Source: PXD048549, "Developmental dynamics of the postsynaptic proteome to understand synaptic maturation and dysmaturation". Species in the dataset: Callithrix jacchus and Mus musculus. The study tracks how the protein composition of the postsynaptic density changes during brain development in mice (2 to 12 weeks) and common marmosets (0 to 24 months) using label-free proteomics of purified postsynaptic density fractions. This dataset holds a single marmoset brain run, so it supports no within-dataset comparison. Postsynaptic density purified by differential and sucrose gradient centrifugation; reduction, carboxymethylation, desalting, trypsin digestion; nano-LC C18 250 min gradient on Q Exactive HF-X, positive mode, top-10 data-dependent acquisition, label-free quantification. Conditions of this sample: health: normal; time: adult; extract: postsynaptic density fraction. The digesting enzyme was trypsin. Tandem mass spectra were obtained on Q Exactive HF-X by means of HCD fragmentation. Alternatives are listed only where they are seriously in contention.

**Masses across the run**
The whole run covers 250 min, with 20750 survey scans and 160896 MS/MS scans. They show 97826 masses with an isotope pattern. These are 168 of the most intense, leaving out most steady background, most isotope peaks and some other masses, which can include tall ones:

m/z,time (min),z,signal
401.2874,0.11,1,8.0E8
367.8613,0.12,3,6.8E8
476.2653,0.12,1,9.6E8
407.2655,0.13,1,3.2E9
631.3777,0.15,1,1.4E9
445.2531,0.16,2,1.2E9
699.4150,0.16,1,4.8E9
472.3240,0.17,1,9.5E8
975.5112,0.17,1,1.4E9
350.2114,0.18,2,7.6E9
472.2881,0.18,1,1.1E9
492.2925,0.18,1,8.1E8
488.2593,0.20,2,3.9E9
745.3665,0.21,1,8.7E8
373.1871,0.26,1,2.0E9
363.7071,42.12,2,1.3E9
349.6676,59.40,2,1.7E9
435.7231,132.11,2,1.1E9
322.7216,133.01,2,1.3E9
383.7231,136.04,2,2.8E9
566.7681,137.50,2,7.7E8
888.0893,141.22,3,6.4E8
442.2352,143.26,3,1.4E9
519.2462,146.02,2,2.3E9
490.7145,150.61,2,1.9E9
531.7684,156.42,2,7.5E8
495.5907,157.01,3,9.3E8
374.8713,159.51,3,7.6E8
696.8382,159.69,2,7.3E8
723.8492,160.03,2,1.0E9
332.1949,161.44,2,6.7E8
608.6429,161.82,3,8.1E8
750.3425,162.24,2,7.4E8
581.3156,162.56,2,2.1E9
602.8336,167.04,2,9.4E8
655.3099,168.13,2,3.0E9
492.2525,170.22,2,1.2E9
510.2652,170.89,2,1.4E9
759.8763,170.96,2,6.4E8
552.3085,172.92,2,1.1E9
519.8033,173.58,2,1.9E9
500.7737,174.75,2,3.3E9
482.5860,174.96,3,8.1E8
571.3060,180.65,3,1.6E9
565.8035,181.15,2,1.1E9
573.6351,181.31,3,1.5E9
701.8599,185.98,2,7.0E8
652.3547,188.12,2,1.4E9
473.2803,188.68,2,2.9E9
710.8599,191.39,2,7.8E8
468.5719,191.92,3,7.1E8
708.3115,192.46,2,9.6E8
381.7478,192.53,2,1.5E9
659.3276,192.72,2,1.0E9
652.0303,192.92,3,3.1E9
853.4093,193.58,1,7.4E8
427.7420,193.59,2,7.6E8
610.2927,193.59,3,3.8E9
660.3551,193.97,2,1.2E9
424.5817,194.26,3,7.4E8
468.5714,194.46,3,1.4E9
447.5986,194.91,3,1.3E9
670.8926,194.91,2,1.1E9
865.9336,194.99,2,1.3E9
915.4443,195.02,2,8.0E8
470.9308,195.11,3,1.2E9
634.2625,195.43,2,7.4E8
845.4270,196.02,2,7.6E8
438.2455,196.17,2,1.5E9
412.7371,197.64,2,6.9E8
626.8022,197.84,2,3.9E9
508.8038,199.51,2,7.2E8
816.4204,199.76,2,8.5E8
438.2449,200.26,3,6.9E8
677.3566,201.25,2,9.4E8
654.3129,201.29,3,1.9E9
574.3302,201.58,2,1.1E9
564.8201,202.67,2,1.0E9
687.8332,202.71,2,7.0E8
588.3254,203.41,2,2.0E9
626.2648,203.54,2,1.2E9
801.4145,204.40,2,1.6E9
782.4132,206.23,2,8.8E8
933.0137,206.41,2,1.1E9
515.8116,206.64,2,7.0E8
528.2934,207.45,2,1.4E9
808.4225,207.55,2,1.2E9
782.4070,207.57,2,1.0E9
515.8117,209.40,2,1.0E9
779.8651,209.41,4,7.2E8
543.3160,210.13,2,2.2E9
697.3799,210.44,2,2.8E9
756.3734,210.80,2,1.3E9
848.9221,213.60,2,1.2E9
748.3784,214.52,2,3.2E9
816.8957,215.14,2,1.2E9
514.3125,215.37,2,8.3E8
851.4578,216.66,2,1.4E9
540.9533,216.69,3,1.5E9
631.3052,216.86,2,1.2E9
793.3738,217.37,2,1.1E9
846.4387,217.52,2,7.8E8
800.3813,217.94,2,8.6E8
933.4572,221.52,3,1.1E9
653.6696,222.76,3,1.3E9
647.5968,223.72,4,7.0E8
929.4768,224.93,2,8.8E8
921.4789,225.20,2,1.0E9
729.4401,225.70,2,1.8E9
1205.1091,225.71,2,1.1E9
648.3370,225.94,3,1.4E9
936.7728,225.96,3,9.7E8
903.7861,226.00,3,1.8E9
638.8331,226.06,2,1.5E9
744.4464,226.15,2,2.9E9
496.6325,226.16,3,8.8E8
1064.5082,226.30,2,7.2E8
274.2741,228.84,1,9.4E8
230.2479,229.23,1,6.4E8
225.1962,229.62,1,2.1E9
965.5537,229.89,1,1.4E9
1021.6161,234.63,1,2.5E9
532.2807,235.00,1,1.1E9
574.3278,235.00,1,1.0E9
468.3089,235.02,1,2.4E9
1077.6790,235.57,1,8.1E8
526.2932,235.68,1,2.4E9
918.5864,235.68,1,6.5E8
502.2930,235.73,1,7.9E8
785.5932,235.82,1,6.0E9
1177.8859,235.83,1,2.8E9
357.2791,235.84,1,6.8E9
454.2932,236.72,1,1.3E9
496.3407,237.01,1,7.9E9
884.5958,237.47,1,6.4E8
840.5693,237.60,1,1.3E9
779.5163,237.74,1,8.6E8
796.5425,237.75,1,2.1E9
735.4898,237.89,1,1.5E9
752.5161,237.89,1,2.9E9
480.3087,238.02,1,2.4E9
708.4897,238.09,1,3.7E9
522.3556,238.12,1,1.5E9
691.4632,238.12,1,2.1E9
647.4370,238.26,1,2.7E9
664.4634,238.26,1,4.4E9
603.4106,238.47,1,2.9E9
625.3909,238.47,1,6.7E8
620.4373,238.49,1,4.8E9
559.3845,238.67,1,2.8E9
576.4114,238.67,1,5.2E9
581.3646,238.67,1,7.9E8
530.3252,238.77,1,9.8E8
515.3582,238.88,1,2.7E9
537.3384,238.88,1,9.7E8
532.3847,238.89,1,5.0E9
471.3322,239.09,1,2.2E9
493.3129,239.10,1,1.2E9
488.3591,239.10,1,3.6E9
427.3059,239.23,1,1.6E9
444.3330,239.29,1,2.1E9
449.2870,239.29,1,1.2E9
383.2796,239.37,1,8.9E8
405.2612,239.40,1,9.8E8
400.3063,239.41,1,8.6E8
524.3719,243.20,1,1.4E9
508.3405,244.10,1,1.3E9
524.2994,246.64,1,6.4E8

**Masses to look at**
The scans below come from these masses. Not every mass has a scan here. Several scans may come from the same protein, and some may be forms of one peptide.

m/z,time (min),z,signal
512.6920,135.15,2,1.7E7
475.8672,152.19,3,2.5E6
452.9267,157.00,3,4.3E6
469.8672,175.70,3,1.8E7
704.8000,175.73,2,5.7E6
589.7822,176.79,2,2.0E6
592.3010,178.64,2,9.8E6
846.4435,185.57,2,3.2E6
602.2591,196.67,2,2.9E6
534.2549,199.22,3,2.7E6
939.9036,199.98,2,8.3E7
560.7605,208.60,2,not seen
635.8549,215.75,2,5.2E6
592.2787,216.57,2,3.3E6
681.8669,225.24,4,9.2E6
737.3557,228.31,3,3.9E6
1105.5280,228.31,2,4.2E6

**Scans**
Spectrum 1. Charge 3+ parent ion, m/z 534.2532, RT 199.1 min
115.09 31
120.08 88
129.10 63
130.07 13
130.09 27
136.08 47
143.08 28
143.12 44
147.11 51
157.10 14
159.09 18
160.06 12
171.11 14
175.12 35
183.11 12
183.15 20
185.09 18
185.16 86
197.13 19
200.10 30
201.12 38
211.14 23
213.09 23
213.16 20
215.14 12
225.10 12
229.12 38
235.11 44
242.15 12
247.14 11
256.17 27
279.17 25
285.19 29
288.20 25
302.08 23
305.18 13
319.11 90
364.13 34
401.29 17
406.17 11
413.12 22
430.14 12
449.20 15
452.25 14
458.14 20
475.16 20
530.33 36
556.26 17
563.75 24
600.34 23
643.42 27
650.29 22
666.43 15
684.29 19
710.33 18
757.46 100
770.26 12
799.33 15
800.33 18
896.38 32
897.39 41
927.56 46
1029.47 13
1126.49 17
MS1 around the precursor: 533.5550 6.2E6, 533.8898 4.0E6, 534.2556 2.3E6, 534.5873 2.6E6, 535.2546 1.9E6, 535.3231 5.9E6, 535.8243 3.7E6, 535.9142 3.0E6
Ions assigned: [(147.11, "y1"), (1029.47, "y9"), (1126.49, "y10"), (563.75, "y10++"), (213.16, "b2"), (129.10, "y1-H2O"), (130.09, "y1-NH3"), (185.16, "a2"), (120.08, "Imm-F")]
Peptide call: LVDFPMDGHAC[Carboxymethyl]PLK
Match probability: 90%
From: Gamma-aminobutyric acid receptor subunit alpha-4 (Gabra4, Q9D6F4, Mus musculus)

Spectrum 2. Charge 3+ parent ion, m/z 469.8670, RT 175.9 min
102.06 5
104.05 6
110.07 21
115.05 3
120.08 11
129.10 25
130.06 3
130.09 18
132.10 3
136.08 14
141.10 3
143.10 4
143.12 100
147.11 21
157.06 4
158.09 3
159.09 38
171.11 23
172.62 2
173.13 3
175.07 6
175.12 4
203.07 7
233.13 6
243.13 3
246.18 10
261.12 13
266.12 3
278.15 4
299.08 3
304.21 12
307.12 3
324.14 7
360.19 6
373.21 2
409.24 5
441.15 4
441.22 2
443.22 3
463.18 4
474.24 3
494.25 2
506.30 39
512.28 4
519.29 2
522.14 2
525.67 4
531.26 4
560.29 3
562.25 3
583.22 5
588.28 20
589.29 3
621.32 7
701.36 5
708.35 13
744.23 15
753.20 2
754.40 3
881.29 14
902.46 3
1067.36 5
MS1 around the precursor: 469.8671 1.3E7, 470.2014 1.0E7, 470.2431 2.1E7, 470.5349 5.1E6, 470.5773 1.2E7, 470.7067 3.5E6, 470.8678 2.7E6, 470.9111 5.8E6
Ions assigned: [(147.11, "y1"), (278.15, "y2"), (583.22, "y5"), (744.23, "y6"), (881.29, "y7"), (441.15, "y7++"), (1067.36, "y8"), (171.11, "b2"), (129.10, "y1-H2O"), (130.09, "y1-NH3"), (261.12, "y2-NH3"), (525.67, "y8-NH3++"), (143.12, "a2"), (299.08, "int(HC[Carboxymethyl])"), (324.14, "int(WH)"), (494.25, "int(GIWH)"), (104.05, "Imm-M"), (110.07, "Imm-H"), (159.09, "Imm-W")]
Peptide call: AVGIWHC[Carboxymethyl]GSC[Carboxymethyl]MK
Match probability: 99%
From: Large ribosomal subunit protein eL43 (Rpl37a, P61514, Mus musculus)

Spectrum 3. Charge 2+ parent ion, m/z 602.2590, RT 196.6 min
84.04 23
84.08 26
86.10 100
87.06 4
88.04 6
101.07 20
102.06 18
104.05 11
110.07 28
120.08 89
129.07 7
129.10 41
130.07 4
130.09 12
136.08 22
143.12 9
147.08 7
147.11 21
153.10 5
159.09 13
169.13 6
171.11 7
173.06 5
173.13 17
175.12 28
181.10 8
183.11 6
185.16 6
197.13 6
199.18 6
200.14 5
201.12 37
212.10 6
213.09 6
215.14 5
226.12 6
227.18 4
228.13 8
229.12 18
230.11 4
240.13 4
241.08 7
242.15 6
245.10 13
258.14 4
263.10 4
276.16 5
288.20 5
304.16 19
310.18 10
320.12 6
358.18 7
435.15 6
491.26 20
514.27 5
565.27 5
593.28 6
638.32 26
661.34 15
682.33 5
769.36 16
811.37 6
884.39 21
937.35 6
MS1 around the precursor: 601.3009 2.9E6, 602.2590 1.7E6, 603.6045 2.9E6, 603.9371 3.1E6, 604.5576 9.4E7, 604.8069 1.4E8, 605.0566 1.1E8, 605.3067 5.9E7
Ions assigned: [(175.12, "y1"), (276.16, "y2"), (491.26, "y4"), (638.32, "y5"), (769.36, "y6"), (884.39, "y7"), (173.06, "b2"), (320.12, "b3"), (435.15, "b4"), (88.04, "a1"), (84.04, "Imm-Q-NH3"), (101.07, "Imm-Q"), (104.05, "Imm-M"), (120.08, "Imm-F")]
Peptide call: DGFDMFSQTR
Match probability: 99%
From: Target of myb1 like 2 membrane trafficking protein (TOM1L2, A0A2R8MW92)

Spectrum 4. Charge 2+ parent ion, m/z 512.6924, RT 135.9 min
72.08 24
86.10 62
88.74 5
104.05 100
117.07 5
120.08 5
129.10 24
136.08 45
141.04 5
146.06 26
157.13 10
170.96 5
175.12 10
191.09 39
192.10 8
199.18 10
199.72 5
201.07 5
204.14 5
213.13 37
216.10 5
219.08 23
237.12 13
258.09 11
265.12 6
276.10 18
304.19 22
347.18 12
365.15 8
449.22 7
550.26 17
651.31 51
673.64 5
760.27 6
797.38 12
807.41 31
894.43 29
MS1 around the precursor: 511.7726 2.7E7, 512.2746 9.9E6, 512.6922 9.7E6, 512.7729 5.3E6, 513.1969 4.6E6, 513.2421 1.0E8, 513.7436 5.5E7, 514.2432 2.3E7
Ions assigned: [(204.14, "y2"), (365.15, "y3"), (760.27, "y6"), (265.12, "b2"), (129.10, "y1-H2O"), (237.12, "a2"), (120.08, "Imm-F"), (136.08, "Imm-Y")]
Peptide call: YTC[Carboxymethyl]SFC[Carboxymethyl]GK
Match probability: 90%
From: Large ribosomal subunit protein eL43 (Rpl37a, P61514, Mus musculus)

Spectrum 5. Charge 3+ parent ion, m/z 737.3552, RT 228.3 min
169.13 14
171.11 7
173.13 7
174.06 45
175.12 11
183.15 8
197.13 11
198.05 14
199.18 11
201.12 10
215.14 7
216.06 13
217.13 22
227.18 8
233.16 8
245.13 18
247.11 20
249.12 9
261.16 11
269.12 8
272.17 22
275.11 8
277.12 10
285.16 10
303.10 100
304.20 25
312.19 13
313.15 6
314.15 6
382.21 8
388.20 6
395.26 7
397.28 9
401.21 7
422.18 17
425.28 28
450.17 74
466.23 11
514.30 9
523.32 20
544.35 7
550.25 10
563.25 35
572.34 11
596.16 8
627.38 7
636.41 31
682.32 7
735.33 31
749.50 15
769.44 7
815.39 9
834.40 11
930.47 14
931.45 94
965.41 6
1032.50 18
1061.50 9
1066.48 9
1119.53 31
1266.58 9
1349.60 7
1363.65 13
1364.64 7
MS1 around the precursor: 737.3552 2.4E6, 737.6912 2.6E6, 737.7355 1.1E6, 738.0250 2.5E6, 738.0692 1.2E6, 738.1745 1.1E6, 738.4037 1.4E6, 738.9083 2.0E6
Ions assigned: [(550.25, "y4"), (735.33, "y6"), (834.40, "y7"), (931.45, "y8"), (466.23, "y8++"), (1032.50, "y9"), (1119.53, "y10"), (1363.65, "y12"), (174.06, "b1"), (303.10, "b2"), (450.17, "b3"), (563.25, "b4"), (275.11, "a2"), (422.18, "a3"), (169.13, "int(PV-CO)"), (171.11, "int(LG)"), (197.13, "int(PV)"), (199.18, "int(LL-CO)"), (217.13, "int(PF-CO)"), (227.18, "int(LL)"), (233.16, "int(FL-CO)"), (245.13, "int(PF)"), (249.12, "int(EF-CO)"), (261.16, "int(FL)"), (269.12, "int(GNP)"), (277.12, "int(EF)"), (285.16, "int(LGN)"), (382.21, "int(LGNP)")]
Peptide call: [Acetyl]-MEFLLGNPFSTPVGQC[Carboxymethyl]LEK
Match probability: 99%
From: Target of myb1 like 2 membrane trafficking protein (TOM1L2, A0A2R8MW92)

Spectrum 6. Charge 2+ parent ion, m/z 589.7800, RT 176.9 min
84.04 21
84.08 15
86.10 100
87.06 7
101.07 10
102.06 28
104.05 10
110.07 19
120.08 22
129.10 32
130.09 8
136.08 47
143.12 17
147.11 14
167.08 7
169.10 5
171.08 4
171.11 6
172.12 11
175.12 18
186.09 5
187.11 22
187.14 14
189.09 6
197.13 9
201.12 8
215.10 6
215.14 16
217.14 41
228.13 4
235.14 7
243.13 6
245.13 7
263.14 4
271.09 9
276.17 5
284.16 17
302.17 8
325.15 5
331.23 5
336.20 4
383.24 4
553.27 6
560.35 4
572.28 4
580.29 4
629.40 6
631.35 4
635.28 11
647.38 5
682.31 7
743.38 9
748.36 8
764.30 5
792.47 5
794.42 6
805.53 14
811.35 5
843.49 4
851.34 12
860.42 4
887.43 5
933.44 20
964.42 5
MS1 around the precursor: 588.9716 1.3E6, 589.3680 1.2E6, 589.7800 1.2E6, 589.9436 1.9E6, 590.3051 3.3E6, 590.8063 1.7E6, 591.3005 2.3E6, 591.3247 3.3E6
Ions assigned: [(175.12, "y1"), (764.30, "y6"), (851.34, "y7"), (964.42, "y8"), (215.14, "b2"), (197.13, "b2-H2O"), (187.14, "a2"), (284.16, "int(TIS-H2O)"), (302.17, "int(TIS)"), (84.04, "Imm-E-H2O"), (86.10, "Imm-L/I"), (102.06, "Imm-E"), (104.05, "Imm-M")]
Peptide call: LTISAEC[Carboxymethyl]PMR
Match probability: 90%
From: Gamma-aminobutyric acid receptor subunit alpha-4 (Gabra4, Q9D6F4, Mus musculus)
Likely co-fragmented peptide: VVHSYEELEENYTR (3+), giving y2 276.17, b3 336.20, y4 553.27, y5 682.31, y6 811.35

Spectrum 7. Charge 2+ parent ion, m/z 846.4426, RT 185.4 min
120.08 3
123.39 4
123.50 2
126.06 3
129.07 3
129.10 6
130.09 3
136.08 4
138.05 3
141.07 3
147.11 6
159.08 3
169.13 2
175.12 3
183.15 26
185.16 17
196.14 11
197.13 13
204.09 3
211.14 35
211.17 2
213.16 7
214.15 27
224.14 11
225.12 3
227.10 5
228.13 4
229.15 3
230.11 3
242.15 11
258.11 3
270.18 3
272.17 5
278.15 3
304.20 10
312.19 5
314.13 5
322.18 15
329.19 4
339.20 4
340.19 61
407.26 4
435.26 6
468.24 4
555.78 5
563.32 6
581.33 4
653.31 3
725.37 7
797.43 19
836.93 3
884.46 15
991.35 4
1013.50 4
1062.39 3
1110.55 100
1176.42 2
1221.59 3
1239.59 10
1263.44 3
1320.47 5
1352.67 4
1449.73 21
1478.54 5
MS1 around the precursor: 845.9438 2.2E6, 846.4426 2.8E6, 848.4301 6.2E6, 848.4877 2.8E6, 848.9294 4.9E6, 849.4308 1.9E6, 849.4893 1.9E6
Ions assigned: nothing assigned
Peptide call: not identified

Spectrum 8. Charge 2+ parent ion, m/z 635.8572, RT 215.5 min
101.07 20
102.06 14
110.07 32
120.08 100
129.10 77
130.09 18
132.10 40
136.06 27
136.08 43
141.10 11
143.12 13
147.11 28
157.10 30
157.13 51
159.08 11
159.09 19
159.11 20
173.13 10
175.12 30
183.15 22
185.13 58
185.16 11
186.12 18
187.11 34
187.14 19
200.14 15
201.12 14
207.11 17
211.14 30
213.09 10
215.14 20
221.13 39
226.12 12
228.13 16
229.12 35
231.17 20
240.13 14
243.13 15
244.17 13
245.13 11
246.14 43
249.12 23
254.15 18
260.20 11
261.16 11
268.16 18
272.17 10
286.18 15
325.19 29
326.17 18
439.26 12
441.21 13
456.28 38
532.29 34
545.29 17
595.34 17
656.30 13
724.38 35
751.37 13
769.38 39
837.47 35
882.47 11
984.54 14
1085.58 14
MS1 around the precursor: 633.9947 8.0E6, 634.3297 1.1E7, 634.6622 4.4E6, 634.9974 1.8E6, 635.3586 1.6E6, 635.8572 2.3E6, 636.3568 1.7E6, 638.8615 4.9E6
Ions assigned: [(147.11, "y1"), (260.20, "y2"), (595.34, "y5"), (724.38, "y6"), (837.47, "y7"), (984.54, "y8"), (1085.58, "y9"), (185.13, "b2"), (286.18, "b3"), (129.10, "y1-H2O"), (130.09, "y1-NH3"), (268.16, "b3-H2O"), (157.13, "a2"), (102.06, "Imm-E"), (120.08, "Imm-F")]
Peptide call: LATFLESTFLK via the M+1 peak
Match probability: 99%
From: Nuclear receptor-binding protein 2 (NRBP2, A0A5F4VWM4)

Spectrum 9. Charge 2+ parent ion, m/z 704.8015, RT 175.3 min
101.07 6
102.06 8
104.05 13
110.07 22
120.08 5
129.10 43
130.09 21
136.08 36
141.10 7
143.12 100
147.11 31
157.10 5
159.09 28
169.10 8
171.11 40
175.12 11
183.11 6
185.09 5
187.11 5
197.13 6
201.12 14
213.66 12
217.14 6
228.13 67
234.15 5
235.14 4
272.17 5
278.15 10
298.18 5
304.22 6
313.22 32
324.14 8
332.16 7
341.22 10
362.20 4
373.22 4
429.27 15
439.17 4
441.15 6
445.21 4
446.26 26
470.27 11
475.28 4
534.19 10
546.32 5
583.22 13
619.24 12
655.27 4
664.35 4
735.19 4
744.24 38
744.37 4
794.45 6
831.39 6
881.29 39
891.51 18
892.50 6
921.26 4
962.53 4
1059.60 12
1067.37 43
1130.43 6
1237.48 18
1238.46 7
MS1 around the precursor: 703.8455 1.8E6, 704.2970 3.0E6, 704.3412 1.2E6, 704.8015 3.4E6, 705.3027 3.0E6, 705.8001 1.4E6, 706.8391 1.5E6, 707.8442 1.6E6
Ions assigned: [(147.11, "y1"), (278.15, "y2"), (439.17, "y3"), (583.22, "y5"), (744.24, "y6"), (881.29, "y7"), (441.15, "y7++"), (1067.37, "y8"), (534.19, "y8++"), (1237.48, "y10"), (619.24, "y10++"), (171.11, "b2"), (228.13, "b3"), (341.22, "b4"), (664.35, "b6"), (1130.43, "b10"), (129.10, "y1-H2O"), (130.09, "y1-NH3"), (143.12, "a2"), (313.22, "a4"), (157.10, "int(VG)"), (324.14, "int(WH)"), (104.05, "Imm-M"), (110.07, "Imm-H"), (159.09, "Imm-W")]
Peptide call: AVGIWHC[Carboxymethyl]GSC[Carboxymethyl]MK via the M+1 peak
Match probability: 99%
From: Large ribosomal subunit protein eL43 (Rpl37a, P61514, Mus musculus)

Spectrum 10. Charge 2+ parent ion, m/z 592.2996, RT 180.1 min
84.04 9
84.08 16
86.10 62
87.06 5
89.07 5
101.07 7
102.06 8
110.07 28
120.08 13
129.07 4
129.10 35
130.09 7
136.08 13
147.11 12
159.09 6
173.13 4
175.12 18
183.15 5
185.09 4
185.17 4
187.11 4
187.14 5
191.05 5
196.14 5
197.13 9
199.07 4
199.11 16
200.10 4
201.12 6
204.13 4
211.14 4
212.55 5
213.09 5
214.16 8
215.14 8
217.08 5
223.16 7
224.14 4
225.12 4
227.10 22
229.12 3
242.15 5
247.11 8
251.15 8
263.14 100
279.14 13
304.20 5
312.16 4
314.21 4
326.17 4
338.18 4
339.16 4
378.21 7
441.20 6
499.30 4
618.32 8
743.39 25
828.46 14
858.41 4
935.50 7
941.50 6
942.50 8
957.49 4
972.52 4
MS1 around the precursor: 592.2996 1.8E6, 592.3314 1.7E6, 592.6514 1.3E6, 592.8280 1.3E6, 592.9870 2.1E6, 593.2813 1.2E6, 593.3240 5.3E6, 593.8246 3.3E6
Ions assigned: [(175.12, "y1"), (743.39, "y7"), (858.41, "y8"), (957.49, "y9"), (227.10, "b2"), (326.17, "b3"), (441.20, "b4"), (199.11, "a2"), (84.04, "Imm-E-H2O"), (102.06, "Imm-E")]
Peptide call: PEVDPAATMPR
Match probability: 30%
Alternatives: something else, 70%
From: Target of myb1 like 2 membrane trafficking protein (TOM1L2, A0A2R8MW92), if the peptide is right

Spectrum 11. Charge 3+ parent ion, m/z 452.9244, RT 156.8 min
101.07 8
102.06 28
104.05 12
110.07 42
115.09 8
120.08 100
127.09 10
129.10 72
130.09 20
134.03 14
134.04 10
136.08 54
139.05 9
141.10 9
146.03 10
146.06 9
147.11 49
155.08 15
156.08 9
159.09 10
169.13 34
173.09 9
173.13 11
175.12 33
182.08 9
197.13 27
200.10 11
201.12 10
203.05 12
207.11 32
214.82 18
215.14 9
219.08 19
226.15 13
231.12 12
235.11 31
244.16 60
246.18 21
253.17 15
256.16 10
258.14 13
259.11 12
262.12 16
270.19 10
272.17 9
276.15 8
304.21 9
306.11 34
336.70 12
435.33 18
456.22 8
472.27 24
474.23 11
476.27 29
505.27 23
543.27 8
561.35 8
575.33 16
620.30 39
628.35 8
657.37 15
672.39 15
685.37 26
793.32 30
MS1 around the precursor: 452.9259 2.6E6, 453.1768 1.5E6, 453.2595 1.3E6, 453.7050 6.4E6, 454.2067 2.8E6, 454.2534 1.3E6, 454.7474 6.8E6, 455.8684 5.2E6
Ions assigned: [(147.11, "y1"), (246.18, "y2"), (476.27, "y4"), (575.33, "y5"), (672.39, "y6"), (336.70, "y6++"), (270.19, "b2"), (628.35, "b6"), (685.37, "b7"), (129.10, "y1-H2O"), (130.09, "y1-NH3"), (253.17, "b2-NH3"), (127.09, "b2-NH3++"), (175.12, "b3-H2O++"), (262.12, "int(GFG)"), (102.06, "Imm-E"), (120.08, "Imm-F")]
Peptide call: LRPGFGGPVTEVK
Match probability: 99%
From: Gamma-aminobutyric acid receptor subunit alpha-4 (Gabra4, Q9D6F4, Mus musculus)

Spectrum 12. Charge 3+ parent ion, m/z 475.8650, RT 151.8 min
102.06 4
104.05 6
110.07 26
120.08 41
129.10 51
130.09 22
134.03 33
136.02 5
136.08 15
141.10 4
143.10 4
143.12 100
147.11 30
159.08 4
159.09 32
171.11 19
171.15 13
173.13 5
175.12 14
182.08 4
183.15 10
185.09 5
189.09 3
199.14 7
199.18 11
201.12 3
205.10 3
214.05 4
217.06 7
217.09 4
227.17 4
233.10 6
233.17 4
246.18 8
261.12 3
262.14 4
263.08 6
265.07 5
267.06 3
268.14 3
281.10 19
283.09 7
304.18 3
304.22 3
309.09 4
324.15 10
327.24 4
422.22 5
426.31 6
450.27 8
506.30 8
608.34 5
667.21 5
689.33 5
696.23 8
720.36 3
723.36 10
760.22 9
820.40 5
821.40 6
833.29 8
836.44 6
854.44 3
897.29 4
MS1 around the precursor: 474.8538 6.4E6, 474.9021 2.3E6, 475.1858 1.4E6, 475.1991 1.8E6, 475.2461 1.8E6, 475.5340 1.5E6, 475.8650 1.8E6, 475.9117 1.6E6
Ions assigned: [(147.11, "y1"), (760.22, "y6"), (897.29, "y7"), (171.11, "b2"), (129.10, "y1-H2O"), (130.09, "y1-NH3"), (263.08, "y4-NH3++"), (696.23, "y6-CH4SO"), (833.29, "y7-CH4SO"), (143.12, "a2"), (104.05, "Imm-M"), (110.07, "Imm-H"), (159.09, "Imm-W")]
Peptide call: AVGIWHC[Carboxymethyl]GSC[Carboxymethyl]M[Oxidation]K via the M+2 peak
Match probability: 45%
Alternatives: something else, 55%
From: Large ribosomal subunit protein eL43 (Rpl37a, P61514, Mus musculus), if the peptide is right

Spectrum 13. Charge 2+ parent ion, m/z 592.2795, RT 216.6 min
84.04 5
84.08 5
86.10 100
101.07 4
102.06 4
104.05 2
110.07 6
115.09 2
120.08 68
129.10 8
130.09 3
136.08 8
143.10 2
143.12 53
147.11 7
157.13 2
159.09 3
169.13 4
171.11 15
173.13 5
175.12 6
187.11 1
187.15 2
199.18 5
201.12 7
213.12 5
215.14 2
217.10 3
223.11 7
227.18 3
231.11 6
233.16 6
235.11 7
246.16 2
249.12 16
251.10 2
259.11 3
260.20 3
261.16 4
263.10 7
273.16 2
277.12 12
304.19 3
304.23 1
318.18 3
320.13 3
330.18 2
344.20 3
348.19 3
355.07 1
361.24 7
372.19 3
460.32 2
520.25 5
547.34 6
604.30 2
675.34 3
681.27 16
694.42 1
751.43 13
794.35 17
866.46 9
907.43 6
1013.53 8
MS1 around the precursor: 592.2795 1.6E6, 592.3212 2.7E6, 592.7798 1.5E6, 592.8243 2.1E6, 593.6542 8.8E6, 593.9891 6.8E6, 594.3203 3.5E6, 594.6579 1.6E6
Ions assigned: [(175.12, "y1"), (246.16, "y2"), (520.25, "y4"), (681.27, "y5"), (794.35, "y6"), (907.43, "y7"), (277.12, "b2"), (259.11, "b2-H2O"), (372.19, "b3-H2O"), (102.06, "a1"), (249.12, "a2"), (199.18, "int(IL-CO)"), (227.18, "int(IL)"), (233.16, "int(FI-CO)"), (261.16, "int(FI)"), (84.04, "Imm-E-H2O"), (86.10, "Imm-L/I"), (120.08, "Imm-F")]
Peptide call: EFILC[Carboxymethyl]C[Carboxymethyl]LAR
Match probability: 99%
From: Nuclear receptor-binding protein 2 (NRBP2, A0A5F4VWM4)

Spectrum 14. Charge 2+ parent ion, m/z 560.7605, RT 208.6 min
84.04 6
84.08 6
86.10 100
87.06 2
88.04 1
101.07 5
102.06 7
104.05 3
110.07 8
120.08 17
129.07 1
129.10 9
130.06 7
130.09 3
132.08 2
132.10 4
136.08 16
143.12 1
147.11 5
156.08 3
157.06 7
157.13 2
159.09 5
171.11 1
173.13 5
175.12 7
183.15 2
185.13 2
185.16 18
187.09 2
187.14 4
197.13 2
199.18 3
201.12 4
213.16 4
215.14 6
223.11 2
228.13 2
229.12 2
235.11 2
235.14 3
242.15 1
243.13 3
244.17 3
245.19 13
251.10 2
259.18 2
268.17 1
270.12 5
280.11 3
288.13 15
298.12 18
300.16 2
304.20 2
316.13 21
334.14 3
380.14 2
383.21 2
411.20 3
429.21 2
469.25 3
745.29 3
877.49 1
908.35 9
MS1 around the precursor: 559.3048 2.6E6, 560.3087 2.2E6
Ions assigned: [(175.12, "y1"), (469.25, "y3"), (745.29, "y5"), (908.35, "y6"), (213.16, "b2"), (185.16, "a2"), (86.10, "Imm-L/I"), (88.04, "Imm-D"), (120.08, "Imm-F"), (136.08, "Imm-Y")]
Peptide call: VIYC[Carboxymethyl]DFFR
Match probability: 90%
From: rRNA adenine N(6)-methyltransferase (TFB2M, F6WYW7)

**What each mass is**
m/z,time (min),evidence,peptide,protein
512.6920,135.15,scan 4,YTC[Carboxymethyl]SFC[Carboxymethyl]GK,Rpl37a
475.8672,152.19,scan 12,AVGIWHC[Carboxymethyl]GSC[Carboxymethyl]M[Oxidation]K via the M+2 peak (only a guess),"Rpl37a, if the peptide is right"
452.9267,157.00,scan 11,LRPGFGGPVTEVK,Gabra4
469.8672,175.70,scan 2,AVGIWHC[Carboxymethyl]GSC[Carboxymethyl]MK,Rpl37a
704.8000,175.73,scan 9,AVGIWHC[Carboxymethyl]GSC[Carboxymethyl]MK via the M+1 peak,Rpl37a
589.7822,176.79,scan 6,LTISAEC[Carboxymethyl]PMR,Gabra4
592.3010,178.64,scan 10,PEVDPAATMPR (only a guess),"TOM1L2, if the peptide is right"
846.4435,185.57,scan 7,unlabelled,-
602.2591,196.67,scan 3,DGFDMFSQTR,TOM1L2
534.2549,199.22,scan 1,LVDFPMDGHAC[Carboxymethyl]PLK,Gabra4
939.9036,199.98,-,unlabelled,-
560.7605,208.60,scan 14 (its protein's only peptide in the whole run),VIYC[Carboxymethyl]DFFR,TFB2M (rests on one peptide)
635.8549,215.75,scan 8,LATFLESTFLK via the M+1 peak,NRBP2
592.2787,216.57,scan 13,EFILC[Carboxymethyl]C[Carboxymethyl]LAR,NRBP2
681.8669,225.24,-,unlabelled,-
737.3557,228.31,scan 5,[Acetyl]-MEFLLGNPFSTPVGQC[Carboxymethyl]LEK,TOM1L2
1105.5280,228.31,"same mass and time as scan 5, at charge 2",[Acetyl]-MEFLLGNPFSTPVGQC[Carboxymethyl]LEK,TOM1L2

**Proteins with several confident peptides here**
- Scans 1, 6 and 11: 3 peptides of Gamma-aminobutyric acid receptor subunit alpha-4 (Gabra4, Q9D6F4, Mus musculus). These scans cover residues 63-75 and 166-189 of its 552 residues.
- Scans 2, 4 and 9: 2 peptides of Large ribosomal subunit protein eL43 (Rpl37a, P61514, Mus musculus). These scans cover residues 37-44 and 51-62 of its 92 residues. Scan 12 may belong here too.
- Scans 3 and 5: 2 peptides of Target of myb1 like 2 membrane trafficking protein (TOM1L2, A0A2R8MW92). These scans cover residues 1-19 and 382-391 of its 566 residues. Scan 10 may belong here too.
- Scans 8 and 13: 2 peptides of Nuclear receptor-binding protein 2 (NRBP2, A0A5F4VWM4). These scans cover residues 279-287 and 483-493 of its 532 residues.